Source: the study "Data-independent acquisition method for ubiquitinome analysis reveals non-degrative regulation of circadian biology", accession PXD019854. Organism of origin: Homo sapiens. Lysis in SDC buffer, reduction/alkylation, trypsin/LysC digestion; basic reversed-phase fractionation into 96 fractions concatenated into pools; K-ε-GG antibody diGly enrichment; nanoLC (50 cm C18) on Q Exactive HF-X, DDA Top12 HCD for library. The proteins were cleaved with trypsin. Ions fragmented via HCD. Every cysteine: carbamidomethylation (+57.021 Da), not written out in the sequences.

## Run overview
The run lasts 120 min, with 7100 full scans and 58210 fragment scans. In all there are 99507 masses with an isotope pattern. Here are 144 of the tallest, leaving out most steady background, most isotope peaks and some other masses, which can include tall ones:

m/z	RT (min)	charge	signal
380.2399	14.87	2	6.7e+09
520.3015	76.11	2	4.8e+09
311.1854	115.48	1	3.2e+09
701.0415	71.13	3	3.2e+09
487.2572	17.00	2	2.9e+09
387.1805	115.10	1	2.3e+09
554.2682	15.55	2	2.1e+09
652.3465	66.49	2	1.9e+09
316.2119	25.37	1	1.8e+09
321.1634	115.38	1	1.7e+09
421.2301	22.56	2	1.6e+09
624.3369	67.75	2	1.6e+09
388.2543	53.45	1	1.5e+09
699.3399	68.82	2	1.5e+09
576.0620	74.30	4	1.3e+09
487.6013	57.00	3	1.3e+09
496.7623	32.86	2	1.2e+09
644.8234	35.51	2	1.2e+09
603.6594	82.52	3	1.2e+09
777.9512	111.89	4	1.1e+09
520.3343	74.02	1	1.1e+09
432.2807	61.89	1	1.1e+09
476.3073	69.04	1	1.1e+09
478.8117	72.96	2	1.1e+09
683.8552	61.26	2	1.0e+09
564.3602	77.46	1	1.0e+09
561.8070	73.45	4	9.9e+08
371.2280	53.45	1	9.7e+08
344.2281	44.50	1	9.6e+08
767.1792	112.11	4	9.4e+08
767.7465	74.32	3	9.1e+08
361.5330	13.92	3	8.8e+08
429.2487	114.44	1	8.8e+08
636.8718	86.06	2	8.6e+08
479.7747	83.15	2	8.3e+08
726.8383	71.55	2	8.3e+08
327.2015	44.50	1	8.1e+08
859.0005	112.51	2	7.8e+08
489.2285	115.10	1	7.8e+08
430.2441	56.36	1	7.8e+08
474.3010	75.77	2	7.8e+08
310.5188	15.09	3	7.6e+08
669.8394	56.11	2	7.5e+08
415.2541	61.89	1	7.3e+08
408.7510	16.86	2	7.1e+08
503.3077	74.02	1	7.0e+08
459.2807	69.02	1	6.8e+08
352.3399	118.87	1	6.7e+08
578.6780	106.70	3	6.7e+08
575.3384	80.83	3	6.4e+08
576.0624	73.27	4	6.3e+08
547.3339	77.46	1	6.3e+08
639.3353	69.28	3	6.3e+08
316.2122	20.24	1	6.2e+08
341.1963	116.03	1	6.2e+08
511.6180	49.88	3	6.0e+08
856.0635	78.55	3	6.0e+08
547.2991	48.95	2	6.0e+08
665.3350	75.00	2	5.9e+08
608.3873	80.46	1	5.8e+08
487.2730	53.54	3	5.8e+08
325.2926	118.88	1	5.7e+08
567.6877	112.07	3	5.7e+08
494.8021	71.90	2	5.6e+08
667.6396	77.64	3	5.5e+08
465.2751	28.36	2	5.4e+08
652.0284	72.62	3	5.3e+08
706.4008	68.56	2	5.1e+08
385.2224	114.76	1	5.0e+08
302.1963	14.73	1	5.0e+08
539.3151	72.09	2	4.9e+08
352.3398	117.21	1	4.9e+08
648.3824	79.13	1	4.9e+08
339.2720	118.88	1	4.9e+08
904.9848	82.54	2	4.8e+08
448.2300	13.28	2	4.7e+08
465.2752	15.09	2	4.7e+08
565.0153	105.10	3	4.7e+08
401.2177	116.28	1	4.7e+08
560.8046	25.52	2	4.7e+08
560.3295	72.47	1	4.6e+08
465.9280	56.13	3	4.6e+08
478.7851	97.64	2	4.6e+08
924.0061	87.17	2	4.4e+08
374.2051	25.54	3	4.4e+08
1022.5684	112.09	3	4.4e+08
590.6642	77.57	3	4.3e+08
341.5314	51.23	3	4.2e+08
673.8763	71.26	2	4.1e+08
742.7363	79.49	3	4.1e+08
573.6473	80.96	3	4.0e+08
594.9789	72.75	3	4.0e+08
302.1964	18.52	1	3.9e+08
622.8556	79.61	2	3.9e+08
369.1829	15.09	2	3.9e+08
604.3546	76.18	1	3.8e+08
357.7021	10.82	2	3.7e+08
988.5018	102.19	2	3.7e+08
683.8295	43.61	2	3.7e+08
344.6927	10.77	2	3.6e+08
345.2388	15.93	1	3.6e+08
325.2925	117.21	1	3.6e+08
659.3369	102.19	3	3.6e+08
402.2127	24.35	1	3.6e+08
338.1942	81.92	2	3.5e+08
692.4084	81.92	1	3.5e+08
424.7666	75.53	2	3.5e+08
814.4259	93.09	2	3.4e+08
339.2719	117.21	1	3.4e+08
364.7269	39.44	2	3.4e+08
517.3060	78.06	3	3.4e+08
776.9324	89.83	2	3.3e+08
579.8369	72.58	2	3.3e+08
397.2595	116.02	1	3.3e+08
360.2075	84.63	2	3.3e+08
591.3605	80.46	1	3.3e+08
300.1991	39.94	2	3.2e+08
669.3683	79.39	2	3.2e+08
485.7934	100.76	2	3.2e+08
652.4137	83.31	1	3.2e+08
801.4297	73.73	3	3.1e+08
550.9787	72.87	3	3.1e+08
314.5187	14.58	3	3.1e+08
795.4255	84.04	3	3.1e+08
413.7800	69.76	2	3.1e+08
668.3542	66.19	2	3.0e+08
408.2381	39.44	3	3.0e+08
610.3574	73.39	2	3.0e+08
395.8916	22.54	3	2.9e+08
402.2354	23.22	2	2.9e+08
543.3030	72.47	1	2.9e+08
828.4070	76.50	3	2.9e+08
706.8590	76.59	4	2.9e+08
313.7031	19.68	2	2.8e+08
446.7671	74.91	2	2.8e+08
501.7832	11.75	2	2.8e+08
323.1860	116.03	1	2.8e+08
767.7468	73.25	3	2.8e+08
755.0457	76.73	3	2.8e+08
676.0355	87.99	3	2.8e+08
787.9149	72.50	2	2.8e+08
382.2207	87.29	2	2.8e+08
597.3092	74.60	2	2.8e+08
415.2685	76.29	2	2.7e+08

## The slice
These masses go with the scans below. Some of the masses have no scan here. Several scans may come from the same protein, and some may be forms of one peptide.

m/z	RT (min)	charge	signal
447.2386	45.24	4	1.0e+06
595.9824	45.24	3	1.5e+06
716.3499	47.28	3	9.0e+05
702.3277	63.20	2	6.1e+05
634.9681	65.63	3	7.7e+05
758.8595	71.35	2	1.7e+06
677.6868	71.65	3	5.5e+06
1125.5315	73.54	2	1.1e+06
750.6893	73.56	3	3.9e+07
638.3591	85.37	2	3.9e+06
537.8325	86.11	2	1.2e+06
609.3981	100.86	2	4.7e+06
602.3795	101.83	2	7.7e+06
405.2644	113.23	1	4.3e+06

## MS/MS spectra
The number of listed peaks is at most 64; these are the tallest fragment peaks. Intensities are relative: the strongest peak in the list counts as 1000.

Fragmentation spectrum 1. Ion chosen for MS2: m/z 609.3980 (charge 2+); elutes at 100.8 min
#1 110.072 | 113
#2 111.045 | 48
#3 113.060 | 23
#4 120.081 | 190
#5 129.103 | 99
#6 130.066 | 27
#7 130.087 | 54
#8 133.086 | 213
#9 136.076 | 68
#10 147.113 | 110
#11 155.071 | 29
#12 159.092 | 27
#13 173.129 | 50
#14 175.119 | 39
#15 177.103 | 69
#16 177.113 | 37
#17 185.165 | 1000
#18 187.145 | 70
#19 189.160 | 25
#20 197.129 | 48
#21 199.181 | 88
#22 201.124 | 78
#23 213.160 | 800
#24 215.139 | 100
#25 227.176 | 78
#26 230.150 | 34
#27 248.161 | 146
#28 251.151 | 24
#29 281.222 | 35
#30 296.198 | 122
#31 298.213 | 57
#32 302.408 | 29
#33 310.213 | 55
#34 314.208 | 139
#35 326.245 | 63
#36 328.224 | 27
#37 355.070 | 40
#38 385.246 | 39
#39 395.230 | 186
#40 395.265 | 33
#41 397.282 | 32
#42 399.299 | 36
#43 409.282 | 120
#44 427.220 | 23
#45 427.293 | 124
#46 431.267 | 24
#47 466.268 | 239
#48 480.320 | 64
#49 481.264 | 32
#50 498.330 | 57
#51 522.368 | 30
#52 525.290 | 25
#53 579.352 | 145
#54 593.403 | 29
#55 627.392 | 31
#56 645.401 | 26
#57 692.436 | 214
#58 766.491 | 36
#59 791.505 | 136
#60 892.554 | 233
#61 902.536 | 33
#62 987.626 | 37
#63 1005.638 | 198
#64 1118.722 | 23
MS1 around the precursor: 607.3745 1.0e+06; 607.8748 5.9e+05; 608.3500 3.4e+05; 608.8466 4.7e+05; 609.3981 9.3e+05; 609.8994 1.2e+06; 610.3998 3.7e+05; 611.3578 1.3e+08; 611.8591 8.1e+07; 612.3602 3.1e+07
Marked peaks:
147.113 y1 +K
248.161 y2 +T
395.230 y3 +F
466.268 y4 +A
579.352 y5 +I
692.436 y6 +L
791.505 y7 +V
892.554 y8 +T
1005.638 y9 +L
1118.722 y10 +L
213.160 b2 +VL
326.245 b3 +L
427.293 b4 +T
129.103 y1-H2O
130.087 y1-NH3
230.150 y2-H2O
987.626 y9-H2O
409.282 b4-H2O
185.165 a2
399.299 a4
173.129 internal TV-CO
187.145 internal LT-CO
197.129 internal LT-H2O
199.181 internal LL-CO
201.124 internal TV
215.139 internal LT
227.176 internal LL
296.198 internal LTV-H2O
298.213 internal LIA
310.213 internal LLT-H2O
314.208 internal LTV
328.224 internal LLT
397.282 internal VLIA
120.081 imm(F)
Interpretation: VLLTVLIAFTK
Reliability: firm, 99%
Source protein: N-alpha-acetyltransferase 35, NatC auxiliary subunit (NAA35, Q5VZE5)

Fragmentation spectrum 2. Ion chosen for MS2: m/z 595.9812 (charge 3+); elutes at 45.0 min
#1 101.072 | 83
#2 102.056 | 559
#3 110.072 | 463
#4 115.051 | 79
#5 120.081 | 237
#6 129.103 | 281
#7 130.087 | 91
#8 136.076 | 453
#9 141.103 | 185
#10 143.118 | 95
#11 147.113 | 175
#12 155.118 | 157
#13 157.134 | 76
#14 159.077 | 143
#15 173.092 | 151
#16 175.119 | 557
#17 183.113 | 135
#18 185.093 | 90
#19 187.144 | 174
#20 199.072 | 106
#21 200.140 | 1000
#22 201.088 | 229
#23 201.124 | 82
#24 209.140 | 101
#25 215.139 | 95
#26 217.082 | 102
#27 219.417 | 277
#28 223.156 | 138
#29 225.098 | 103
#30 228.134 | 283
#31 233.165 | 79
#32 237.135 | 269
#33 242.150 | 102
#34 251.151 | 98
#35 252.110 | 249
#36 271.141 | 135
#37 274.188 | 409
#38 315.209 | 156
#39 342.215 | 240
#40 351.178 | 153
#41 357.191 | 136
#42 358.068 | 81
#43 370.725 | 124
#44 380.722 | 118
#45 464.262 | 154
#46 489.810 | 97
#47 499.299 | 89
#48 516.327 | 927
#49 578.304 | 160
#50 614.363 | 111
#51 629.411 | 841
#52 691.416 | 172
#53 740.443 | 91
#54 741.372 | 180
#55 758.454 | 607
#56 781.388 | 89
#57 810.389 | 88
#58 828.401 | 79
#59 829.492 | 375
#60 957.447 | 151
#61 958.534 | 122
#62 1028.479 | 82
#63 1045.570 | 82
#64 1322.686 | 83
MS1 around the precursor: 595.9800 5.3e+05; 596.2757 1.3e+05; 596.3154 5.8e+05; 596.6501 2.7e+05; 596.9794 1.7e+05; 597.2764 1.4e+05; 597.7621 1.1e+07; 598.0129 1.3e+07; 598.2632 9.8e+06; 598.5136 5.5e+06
Marked peaks:
175.119 y1 +R
274.188 y2 +V
516.327 y3 +K(+114.04)
629.411 y4 +I
315.209 y4 2+
758.454 y5 +E
829.492 y6 +A
958.534 y7 +E
1045.570 y8 +S
228.134 b2 +NI
464.262 b4 +VH
578.304 b5 +N
741.372 b6 +Y
828.401 b7 +S
957.447 b8 +E
1028.479 b9 +A
499.299 y3-NH3
740.443 y5-H2O
370.725 y5-H2O 2+
810.389 b7-H2O
200.140 a2
173.092 internal EA-CO
199.072 internal SE-H2O
201.088 internal EA
209.140 internal VH-CO
217.082 internal SE
237.135 internal VH
252.110 internal HN
342.215 internal K(+114.04)V
351.178 internal VHN
102.056 imm(E)
110.072 imm(H)
136.076 imm(Y)
Interpretation: NIVHNYSEAEIK(+114.04)VR
Reliability: firm, 99%
Source protein: Epsin-1 (EPN1, Q9Y6I3) (or a close relative)

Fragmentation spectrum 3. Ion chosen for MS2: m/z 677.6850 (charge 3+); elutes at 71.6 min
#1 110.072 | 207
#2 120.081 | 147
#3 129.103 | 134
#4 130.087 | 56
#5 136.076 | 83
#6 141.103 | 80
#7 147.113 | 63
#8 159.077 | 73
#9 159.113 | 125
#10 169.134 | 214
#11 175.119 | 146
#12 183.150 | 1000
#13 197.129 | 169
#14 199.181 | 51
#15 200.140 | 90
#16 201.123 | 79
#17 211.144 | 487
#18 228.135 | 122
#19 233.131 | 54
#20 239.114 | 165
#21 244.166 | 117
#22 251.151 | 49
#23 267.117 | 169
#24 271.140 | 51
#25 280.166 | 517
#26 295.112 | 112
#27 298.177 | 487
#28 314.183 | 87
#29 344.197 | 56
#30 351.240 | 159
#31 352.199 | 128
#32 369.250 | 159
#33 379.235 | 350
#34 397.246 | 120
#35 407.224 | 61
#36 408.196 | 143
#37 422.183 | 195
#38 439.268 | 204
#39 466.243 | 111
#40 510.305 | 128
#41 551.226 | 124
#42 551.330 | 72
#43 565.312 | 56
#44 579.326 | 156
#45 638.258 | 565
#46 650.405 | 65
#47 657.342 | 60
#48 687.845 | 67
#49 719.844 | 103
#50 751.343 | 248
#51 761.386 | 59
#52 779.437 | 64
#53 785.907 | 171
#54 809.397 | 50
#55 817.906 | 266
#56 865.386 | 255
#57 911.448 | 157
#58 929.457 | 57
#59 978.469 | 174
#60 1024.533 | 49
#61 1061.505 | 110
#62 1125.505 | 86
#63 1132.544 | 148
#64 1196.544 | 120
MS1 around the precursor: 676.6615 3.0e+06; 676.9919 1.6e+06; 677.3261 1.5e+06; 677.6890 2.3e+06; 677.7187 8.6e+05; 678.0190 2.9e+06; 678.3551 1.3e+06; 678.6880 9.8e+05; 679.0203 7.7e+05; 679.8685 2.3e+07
Marked peaks:
175.119 y1 +R
422.183 y3 +SC
551.226 y4 +E
638.258 y5 +S
751.343 y6 +I
865.386 y7 +N
978.469 y8 +L
1125.505 y9 +M(+15.99)
1196.544 y10 +A
719.844 y11 2+ +K(+114.04)
817.906 y13 2+ +PV
211.144 b2 +PL
298.177 b3 +S
397.246 b4 +V
1061.505 y9-CH4SO
1132.544 y10-CH4SO
687.845 y11-CH4SO 2+
785.907 y13-CH4SO 2+
809.397 y13-NH3 2+
280.166 b3-H2O
379.235 b4-H2O
183.150 a2
369.250 a4
169.134 internal VP-CO
197.129 internal VP
200.140 internal LN-CO
201.123 internal LS
228.135 internal LN
314.183 internal K(+114.04)A
439.268 internal PVK(+114.04)
510.305 internal PVK(+114.04)A
657.342 internal PVK(+114.04)AM(+15.99)
Interpretation: PLSVPVK(+114.04)AM(+15.99)LNISESCR
Reliability: firm, 99%
Source protein: Intermembrane lipid transfer protein VPS13B (VPS13B, Q7Z7G8)

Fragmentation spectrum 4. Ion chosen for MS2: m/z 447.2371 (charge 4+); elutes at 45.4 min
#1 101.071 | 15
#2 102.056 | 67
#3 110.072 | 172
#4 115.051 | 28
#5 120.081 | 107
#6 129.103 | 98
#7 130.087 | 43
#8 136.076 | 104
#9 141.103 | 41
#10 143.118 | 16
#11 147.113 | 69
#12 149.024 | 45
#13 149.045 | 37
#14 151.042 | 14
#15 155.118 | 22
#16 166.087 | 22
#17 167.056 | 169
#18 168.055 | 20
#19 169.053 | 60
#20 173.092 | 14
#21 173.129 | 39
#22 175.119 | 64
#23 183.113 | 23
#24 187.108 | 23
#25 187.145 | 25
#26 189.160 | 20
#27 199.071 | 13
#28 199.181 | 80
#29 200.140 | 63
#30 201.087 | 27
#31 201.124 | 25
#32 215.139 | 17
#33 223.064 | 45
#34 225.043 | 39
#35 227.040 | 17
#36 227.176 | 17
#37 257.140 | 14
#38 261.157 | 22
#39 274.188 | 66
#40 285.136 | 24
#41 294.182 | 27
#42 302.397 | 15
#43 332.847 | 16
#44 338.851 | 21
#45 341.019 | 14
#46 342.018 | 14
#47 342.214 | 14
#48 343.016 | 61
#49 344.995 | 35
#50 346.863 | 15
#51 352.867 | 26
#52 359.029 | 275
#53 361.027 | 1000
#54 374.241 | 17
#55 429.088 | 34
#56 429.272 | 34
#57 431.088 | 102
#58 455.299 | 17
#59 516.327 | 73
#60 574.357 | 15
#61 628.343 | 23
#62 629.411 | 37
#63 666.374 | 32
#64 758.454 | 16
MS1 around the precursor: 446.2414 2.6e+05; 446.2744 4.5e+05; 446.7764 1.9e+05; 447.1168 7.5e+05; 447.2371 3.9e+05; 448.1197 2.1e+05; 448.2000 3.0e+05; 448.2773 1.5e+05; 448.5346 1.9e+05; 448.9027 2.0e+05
Same neutral mass as scan 2, in a different charge state and at about the same time. The peaks in common include that scan's y1, y2, y3, y4 and y5.
Marked peaks:
175.119 y1 +R
274.188 y2 +V
516.327 y3 +K(+114.04)
629.411 y4 +I
758.454 y5 +E
200.140 a2
102.056 imm(E)
110.072 imm(H)
136.076 imm(Y)
Interpretation: NIVHNYSEAEIK(+114.04)VR
Reliability: good, 90%
Source protein: Epsin-1 (EPN1, Q9Y6I3) (or a close relative)

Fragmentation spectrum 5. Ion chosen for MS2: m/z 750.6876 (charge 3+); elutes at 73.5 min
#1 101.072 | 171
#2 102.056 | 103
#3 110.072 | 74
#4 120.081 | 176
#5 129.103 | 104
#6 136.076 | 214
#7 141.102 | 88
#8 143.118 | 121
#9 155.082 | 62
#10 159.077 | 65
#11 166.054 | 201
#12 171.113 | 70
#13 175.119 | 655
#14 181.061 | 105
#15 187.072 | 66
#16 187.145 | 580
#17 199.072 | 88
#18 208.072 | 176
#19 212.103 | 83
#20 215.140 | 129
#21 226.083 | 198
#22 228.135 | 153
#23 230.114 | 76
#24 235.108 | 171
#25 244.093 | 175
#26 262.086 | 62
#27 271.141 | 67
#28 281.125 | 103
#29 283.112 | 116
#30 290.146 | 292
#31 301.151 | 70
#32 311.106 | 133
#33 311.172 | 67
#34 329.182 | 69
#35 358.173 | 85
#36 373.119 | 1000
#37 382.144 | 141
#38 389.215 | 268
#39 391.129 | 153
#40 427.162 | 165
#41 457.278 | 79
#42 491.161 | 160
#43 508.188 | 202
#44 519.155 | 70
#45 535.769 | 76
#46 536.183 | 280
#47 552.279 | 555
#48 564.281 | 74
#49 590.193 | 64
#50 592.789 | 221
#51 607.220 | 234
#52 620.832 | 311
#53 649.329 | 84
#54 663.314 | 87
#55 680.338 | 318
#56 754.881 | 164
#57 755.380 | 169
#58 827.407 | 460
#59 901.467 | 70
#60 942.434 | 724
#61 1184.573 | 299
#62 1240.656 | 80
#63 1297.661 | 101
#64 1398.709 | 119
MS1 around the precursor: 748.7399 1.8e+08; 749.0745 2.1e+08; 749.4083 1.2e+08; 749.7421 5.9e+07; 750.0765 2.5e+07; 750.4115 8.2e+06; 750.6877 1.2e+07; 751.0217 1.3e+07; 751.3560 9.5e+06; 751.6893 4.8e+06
Marked peaks:
175.119 y1 +R
290.146 y2 +D
389.215 y3 +V
552.279 y4 +Y
680.338 y5 +Q
827.407 y6 +F
942.434 y7 +D
1184.573 y8 +K(+114.04)
592.789 y8 2+
1297.661 y9 +L
649.329 y9 2+
1398.709 y10 +T
244.093 b2 +EN
391.129 b3 +M(+15.99)
663.314 y5-NH3
754.881 y11-H2O 2+
755.380 y11-NH3 2+
226.083 b2-H2O
373.119 b3-H2O
536.183 b4-H2O
607.220 b5-H2O
102.056 a1
143.118 internal AV-CO
171.113 internal AV
187.145 internal TL-CO
212.103 internal QT-H2O
215.140 internal TL
228.135 internal VQ
230.114 internal QT
235.108 internal YA
262.086 internal NM(+15.99)
283.112 internal M(+15.99)Y-CO
311.106 internal M(+15.99)Y
311.172 internal VQT-H2O
329.182 internal VQT
358.173 internal K(+114.04)D
382.144 internal M(+15.99)YA
457.278 internal TLK(+114.04)
101.072 imm(Q)
120.081 imm(F)
136.076 imm(Y)
Interpretation: ENM(+15.99)YAVQTLK(+114.04)DFQYVDR
Reliability: firm, 99%
Source protein: Epsin-1 (EPN1, Q9Y6I3)

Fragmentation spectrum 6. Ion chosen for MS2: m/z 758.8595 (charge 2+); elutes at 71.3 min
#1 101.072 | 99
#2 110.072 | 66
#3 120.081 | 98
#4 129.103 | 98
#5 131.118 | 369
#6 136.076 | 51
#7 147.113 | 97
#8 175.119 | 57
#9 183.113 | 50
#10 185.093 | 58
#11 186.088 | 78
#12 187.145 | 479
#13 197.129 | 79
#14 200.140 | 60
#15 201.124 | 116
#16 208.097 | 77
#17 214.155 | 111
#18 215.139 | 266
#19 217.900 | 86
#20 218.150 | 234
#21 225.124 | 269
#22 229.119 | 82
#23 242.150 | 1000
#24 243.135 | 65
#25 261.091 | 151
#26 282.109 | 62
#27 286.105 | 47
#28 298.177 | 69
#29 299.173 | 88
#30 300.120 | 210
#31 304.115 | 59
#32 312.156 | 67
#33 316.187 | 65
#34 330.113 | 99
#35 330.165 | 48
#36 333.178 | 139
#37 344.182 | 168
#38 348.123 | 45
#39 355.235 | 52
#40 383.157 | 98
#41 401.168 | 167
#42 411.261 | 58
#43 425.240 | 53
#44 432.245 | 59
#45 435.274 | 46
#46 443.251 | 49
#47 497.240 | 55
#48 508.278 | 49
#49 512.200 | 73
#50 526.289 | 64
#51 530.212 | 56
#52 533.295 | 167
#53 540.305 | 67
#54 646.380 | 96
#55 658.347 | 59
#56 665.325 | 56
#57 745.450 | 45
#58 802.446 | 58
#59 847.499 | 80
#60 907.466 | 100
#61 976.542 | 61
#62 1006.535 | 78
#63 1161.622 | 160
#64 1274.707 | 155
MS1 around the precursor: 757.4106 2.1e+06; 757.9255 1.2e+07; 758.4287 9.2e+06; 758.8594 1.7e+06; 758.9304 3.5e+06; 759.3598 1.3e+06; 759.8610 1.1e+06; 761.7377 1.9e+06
Marked peaks:
175.119 y1 +R
435.274 y3 +IF
665.325 y5 +DD
907.466 y6 +K(+114.04)
1006.535 y7 +V
261.091 b2 +(+42.01)-AM(+15.99)
348.123 b3 +S
330.113 b3-H2O
120.081 imm(F)
136.076 imm(Y)
Interpretation: (+42.01)-AM(+15.99)SYVK(+114.04)DDIFR
Reliability: good, 90%
Source protein: Sequestosome-1 (SQSTM1, Q13501)
Likely interfering peptide: IQIGQETVITVDAK, 2+, precursor 757.93. Ions: y1 147.113, y2 218.150, b2 242.150, y3 333.178, b3 355.235, y4 432.245, y5 533.295, y6 646.380, y7 745.450

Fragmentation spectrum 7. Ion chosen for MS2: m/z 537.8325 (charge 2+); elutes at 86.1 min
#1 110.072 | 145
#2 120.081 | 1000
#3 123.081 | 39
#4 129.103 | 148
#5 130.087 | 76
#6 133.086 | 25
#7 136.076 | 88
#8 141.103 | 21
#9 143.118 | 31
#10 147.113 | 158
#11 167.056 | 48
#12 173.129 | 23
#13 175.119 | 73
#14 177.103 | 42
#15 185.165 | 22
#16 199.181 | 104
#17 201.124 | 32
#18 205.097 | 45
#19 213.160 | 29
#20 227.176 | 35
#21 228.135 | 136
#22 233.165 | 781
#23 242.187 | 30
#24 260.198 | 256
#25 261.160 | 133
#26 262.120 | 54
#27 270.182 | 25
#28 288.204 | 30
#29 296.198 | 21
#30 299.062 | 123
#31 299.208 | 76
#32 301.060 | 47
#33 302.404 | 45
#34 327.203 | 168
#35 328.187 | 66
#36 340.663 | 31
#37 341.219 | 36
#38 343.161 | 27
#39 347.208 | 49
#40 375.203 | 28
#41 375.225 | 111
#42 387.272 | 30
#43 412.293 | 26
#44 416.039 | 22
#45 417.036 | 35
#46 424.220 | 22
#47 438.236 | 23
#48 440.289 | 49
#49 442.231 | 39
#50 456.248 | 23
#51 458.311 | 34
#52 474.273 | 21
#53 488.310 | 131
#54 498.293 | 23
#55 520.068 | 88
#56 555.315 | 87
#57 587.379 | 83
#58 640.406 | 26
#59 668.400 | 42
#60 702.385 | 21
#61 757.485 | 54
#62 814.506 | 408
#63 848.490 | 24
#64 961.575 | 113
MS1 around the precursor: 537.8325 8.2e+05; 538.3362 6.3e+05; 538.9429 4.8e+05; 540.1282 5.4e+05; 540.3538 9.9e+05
Marked peaks:
147.113 y1 +K
260.198 y2 +I
375.225 y3 +D
488.310 y4 +L
587.379 y5 +V
757.485 y7 +GL
814.506 y8 +G
961.575 y9 +F
261.160 b2 +LF
375.203 b4 +GG
129.103 y1-H2O
130.087 y1-NH3
242.187 y2-H2O
233.165 a2
347.208 a4
177.103 internal FG-CO
185.165 internal LV-CO
205.097 internal FG
213.160 internal LV
228.135 internal GGL
262.120 internal FGG
270.182 internal GLV
327.203 internal GGLV
328.187 internal VLD
120.081 imm(F)
Interpretation: LFGGLVLDIK
Reliability: firm, 99%
Source protein: Electroneutral sodium bicarbonate exchanger 1 (SLC4A8, Q2Y0W8)

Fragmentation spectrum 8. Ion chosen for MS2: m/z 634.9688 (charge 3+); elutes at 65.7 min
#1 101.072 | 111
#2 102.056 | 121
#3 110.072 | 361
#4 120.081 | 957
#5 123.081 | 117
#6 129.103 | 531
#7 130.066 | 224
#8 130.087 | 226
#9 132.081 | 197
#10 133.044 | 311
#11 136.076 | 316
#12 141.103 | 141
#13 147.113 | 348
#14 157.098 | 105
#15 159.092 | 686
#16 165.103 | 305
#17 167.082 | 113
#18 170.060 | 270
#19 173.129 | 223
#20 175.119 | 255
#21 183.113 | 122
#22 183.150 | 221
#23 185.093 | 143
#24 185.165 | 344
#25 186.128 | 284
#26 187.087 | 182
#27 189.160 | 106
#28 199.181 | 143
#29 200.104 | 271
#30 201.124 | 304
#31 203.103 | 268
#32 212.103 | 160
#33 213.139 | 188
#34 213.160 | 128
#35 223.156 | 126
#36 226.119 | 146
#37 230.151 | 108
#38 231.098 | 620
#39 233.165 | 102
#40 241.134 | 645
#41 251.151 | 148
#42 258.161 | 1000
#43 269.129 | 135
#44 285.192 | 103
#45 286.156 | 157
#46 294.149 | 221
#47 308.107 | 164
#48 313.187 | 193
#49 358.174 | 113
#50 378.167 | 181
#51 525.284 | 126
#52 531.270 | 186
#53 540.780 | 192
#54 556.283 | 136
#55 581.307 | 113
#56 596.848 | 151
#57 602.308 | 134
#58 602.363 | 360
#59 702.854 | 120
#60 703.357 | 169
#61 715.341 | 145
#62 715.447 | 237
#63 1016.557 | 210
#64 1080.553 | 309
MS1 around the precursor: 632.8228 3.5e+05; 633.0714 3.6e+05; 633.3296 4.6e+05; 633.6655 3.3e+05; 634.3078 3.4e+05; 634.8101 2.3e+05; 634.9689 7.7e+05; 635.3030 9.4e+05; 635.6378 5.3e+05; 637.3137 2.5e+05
Marked peaks:
147.113 y1 +K
294.149 y2 +M(+15.99)
556.283 y4 +YV
1080.553 y8
540.780 y8 2+
286.156 b2 +WV
129.103 y1-H2O
130.087 y1-NH3
230.151 y2-CH4SO
1016.557 y8-CH4SO
258.161 a2
378.167 internal TEF
102.056 imm(E)
120.081 imm(F)
133.044 imm(C(cam))
136.076 imm(Y)
159.092 imm(W)
Interpretation: WVTEFCPNAK(+114.04)YVM(+15.99)K
Reliability: good, 90%
Source protein: UDP-GalNAc:beta-1,3-N-acetylgalactosaminyltransferase 1 (B3GALNT1, O75752)

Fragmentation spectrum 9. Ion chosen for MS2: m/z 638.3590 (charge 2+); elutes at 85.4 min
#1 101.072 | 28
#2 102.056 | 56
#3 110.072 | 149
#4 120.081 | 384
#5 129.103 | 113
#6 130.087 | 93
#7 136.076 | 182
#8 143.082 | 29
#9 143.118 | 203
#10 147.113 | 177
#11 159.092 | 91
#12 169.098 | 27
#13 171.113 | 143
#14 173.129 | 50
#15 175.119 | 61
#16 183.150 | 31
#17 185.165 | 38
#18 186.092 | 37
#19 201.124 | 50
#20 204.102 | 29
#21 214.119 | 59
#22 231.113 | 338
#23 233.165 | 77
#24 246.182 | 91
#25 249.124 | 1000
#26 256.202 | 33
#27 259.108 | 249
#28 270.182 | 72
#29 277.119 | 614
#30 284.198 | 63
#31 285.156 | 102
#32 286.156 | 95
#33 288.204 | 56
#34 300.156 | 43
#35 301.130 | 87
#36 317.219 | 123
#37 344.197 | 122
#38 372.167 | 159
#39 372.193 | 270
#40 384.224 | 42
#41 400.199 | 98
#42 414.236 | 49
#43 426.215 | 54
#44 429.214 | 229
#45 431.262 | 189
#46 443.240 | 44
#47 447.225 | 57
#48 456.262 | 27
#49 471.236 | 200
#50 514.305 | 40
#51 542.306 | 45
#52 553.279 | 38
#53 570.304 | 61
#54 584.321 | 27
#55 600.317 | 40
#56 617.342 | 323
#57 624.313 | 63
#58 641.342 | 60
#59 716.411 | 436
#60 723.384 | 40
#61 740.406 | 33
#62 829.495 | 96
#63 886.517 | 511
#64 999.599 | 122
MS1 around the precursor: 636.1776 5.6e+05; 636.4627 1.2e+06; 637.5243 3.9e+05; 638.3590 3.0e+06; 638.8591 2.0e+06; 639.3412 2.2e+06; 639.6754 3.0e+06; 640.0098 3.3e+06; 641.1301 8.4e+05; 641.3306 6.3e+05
Marked peaks:
147.113 y1 +K
246.182 y2 +V
317.219 y3 +A
431.262 y4 +N
617.342 y5 +W
716.411 y6 +V
829.495 y7 +I
886.517 y8 +G
999.599 y9 +I
277.119 b2 +EF
447.225 b4 +IG
129.103 y1-H2O
130.087 y1-NH3
414.236 y4-NH3
600.317 y5-NH3
259.108 b2-H2O
372.193 b3-H2O
429.214 b4-H2O
102.056 a1
249.124 a2
143.118 internal IG-CO
171.113 internal IG
270.182 internal GIV
284.198 internal IGI
285.156 internal NAV
286.156 internal VW
301.130 internal WN
372.167 internal WNA
400.199 internal VWN
456.262 internal GIVW
471.236 internal VWNA
120.081 imm(F)
159.092 imm(W)
Interpretation: EFIGIVWNAVK
Reliability: firm, 99%
Source protein: Intermembrane lipid transfer protein VPS13B (VPS13B, Q7Z7G8)

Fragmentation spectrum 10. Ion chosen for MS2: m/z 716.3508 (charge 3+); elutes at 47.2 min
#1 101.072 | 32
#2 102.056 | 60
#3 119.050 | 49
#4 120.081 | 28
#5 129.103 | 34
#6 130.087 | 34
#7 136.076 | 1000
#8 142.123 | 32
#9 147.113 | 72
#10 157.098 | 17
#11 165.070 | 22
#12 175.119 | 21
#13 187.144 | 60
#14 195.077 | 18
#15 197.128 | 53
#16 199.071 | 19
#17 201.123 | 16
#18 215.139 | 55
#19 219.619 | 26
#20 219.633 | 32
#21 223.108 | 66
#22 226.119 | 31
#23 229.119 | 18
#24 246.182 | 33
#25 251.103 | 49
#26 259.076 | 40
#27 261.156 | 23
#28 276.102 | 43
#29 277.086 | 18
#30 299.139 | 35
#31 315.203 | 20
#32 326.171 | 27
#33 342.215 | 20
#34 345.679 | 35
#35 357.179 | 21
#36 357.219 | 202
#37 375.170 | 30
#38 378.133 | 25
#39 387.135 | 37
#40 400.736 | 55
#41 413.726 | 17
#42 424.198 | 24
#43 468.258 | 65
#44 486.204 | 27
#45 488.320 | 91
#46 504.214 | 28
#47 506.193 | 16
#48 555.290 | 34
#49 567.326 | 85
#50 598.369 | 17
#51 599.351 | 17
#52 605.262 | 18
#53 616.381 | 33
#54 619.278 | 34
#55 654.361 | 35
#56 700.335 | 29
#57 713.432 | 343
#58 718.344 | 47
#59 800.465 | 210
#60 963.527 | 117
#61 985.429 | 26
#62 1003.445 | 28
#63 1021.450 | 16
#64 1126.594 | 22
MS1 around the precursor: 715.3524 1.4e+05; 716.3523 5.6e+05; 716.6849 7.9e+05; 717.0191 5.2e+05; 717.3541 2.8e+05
Marked peaks:
147.113 y1 +K
246.182 y2 +V
488.320 y3 +K(+114.04)
616.381 y4 +Q
713.432 y5 +P
357.219 y5 2+
800.465 y6 +S
400.736 y6 2+
963.527 y7 +Y
1126.594 y8 +Y
215.139 b2 +LT
619.278 b5 +EM(+15.99)Q
718.344 b6 +V
1021.450 b9 +ESS
129.103 y1-H2O
130.087 y1-NH3
598.369 y4-H2O
599.351 y4-NH3
555.290 y8-NH3 2+
197.128 b2-H2O
326.171 b3-H2O
700.335 b6-H2O
1003.445 b9-H2O
187.144 a2
201.123 internal VE-CO
223.108 internal SY-CO
226.119 internal PQ
229.119 internal VE
251.103 internal SY
259.076 internal EM(+15.99)-H2O
276.102 internal M(+15.99)Q
277.086 internal EM(+15.99)
342.215 internal K(+114.04)V
357.179 internal QVE
375.170 internal M(+15.99)QV
378.133 internal TEM(+15.99)
468.258 internal PQK(+114.04)
504.214 internal EM(+15.99)QV
506.193 internal TEM(+15.99)Q
567.326 internal PQK(+114.04)V
101.072 imm(Q)
102.056 imm(E)
136.076 imm(Y)
Interpretation: LTEM(+15.99)QVESSYYSPQK(+114.04)VK
Reliability: firm, 99%
Source protein: Intermembrane lipid transfer protein VPS13B (VPS13B, Q7Z7G8)

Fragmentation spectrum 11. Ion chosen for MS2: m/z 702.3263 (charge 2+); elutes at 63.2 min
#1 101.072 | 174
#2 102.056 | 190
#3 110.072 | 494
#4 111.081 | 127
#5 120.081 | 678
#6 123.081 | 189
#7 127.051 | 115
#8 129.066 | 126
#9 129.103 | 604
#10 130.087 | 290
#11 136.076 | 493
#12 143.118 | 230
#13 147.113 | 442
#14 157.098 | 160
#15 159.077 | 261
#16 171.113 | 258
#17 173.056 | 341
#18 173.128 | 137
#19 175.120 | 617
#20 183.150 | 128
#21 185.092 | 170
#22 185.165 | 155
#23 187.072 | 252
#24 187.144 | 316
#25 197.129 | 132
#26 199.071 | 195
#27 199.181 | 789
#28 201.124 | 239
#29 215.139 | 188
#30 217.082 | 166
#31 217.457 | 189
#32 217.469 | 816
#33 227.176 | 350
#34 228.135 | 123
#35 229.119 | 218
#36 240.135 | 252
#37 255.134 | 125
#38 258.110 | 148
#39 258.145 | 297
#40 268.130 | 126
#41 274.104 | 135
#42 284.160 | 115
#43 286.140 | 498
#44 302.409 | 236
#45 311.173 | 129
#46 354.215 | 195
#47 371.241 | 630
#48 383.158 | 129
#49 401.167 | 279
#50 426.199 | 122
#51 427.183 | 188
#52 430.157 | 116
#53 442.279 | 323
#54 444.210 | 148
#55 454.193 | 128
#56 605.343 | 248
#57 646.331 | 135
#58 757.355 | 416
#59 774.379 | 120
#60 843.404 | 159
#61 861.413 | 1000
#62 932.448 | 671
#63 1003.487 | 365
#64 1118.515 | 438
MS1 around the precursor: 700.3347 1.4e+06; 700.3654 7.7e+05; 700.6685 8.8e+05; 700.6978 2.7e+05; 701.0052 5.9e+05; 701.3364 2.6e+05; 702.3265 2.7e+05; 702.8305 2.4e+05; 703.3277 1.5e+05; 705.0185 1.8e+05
Marked peaks: none made
Interpretation: no peptide assigned

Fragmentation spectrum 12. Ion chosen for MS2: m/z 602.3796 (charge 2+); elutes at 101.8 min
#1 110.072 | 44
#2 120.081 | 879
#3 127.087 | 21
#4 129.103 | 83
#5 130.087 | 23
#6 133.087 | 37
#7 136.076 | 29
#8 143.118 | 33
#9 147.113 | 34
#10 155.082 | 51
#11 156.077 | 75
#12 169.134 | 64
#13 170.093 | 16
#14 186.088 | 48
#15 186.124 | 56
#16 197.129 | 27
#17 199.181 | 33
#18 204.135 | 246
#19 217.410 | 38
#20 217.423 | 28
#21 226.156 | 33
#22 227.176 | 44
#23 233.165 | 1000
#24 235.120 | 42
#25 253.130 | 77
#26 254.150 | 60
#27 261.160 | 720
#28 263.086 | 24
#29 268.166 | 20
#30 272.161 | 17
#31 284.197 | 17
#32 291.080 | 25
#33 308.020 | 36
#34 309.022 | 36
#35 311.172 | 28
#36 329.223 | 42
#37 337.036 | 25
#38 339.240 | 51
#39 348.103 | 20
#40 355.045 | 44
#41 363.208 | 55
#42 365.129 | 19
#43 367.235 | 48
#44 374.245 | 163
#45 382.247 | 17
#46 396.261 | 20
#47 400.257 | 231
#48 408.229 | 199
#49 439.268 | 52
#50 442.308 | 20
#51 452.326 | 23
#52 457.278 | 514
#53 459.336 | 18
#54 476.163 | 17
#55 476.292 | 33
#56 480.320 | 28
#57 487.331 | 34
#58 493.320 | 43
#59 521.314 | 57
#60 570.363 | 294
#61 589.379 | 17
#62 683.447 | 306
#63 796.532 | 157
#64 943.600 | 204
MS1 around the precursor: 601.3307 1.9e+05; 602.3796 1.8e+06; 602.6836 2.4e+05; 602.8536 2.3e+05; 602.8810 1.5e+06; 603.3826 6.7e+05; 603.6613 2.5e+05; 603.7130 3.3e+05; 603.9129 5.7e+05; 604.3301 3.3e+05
Marked peaks:
147.113 y1 +K
204.135 y2 +G
400.257 y4 +PV
457.278 y5 +G
570.363 y6 +L
683.447 y7 +L
796.532 y8 +I
943.600 y9 +F
261.160 b2 +FL
408.229 b3 +F
521.314 b4 +I
129.103 y1-H2O
130.087 y1-NH3
186.124 y2-H2O
382.247 y4-H2O
233.165 a2
493.320 a4
127.087 internal GP-CO
155.082 internal GP
169.134 internal PV-CO
197.129 internal PV
199.181 internal IL-CO
227.176 internal IL
254.150 internal GPV
268.166 internal LGP
284.197 internal LLG
311.172 internal GPVG
367.235 internal LGPV
374.245 internal LFI
487.331 internal LFIL
120.081 imm(F)
Interpretation: FLFILLGPVGK
Reliability: firm, 99%
Source protein: Electroneutral sodium bicarbonate exchanger 1 (SLC4A8, Q2Y0W8)

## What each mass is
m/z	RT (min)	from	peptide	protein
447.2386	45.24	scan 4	NIVHNYSEAEIK(+114.04)VR	EPN1 (or a close relative)
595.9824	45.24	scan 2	NIVHNYSEAEIK(+114.04)VR	EPN1 (or a close relative)
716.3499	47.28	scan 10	LTEM(+15.99)QVESSYYSPQK(+114.04)VK	VPS13B
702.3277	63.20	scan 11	unknown	-
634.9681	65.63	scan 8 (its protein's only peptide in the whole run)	WVTEFCPNAK(+114.04)YVM(+15.99)K	B3GALNT1 (rests on one peptide)
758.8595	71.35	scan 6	(+42.01)-AM(+15.99)SYVK(+114.04)DDIFR	SQSTM1
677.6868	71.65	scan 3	PLSVPVK(+114.04)AM(+15.99)LNISESCR	VPS13B
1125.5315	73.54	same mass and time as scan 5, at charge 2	ENM(+15.99)YAVQTLK(+114.04)DFQYVDR	EPN1
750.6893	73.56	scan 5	ENM(+15.99)YAVQTLK(+114.04)DFQYVDR	EPN1
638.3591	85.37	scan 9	EFIGIVWNAVK	VPS13B
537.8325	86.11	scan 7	LFGGLVLDIK	SLC4A8
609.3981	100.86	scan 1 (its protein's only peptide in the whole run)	VLLTVLIAFTK	NAA35 (rests on one peptide)
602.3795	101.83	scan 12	FLFILLGPVGK	SLC4A8
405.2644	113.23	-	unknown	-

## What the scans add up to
- Scans 2, 4 and 5: 2 peptides of Epsin-1 (EPN1, Q9Y6I3). These scans cover residues 12-25 and 98-114 of its 576 residues. 1 of the peptides could also come from a close relative.
- Scans 3, 9 and 10: 3 peptides of Intermembrane lipid transfer protein VPS13B (VPS13B, Q7Z7G8). These scans cover residues 403-419, 1031-1047 and 1055-1065 of its 4022 residues.
- Scans 7 and 12: 2 peptides of Electroneutral sodium bicarbonate exchanger 1 (SLC4A8, Q2Y0W8). These scans cover residues 339-349 and 451-460 of its 1093 residues.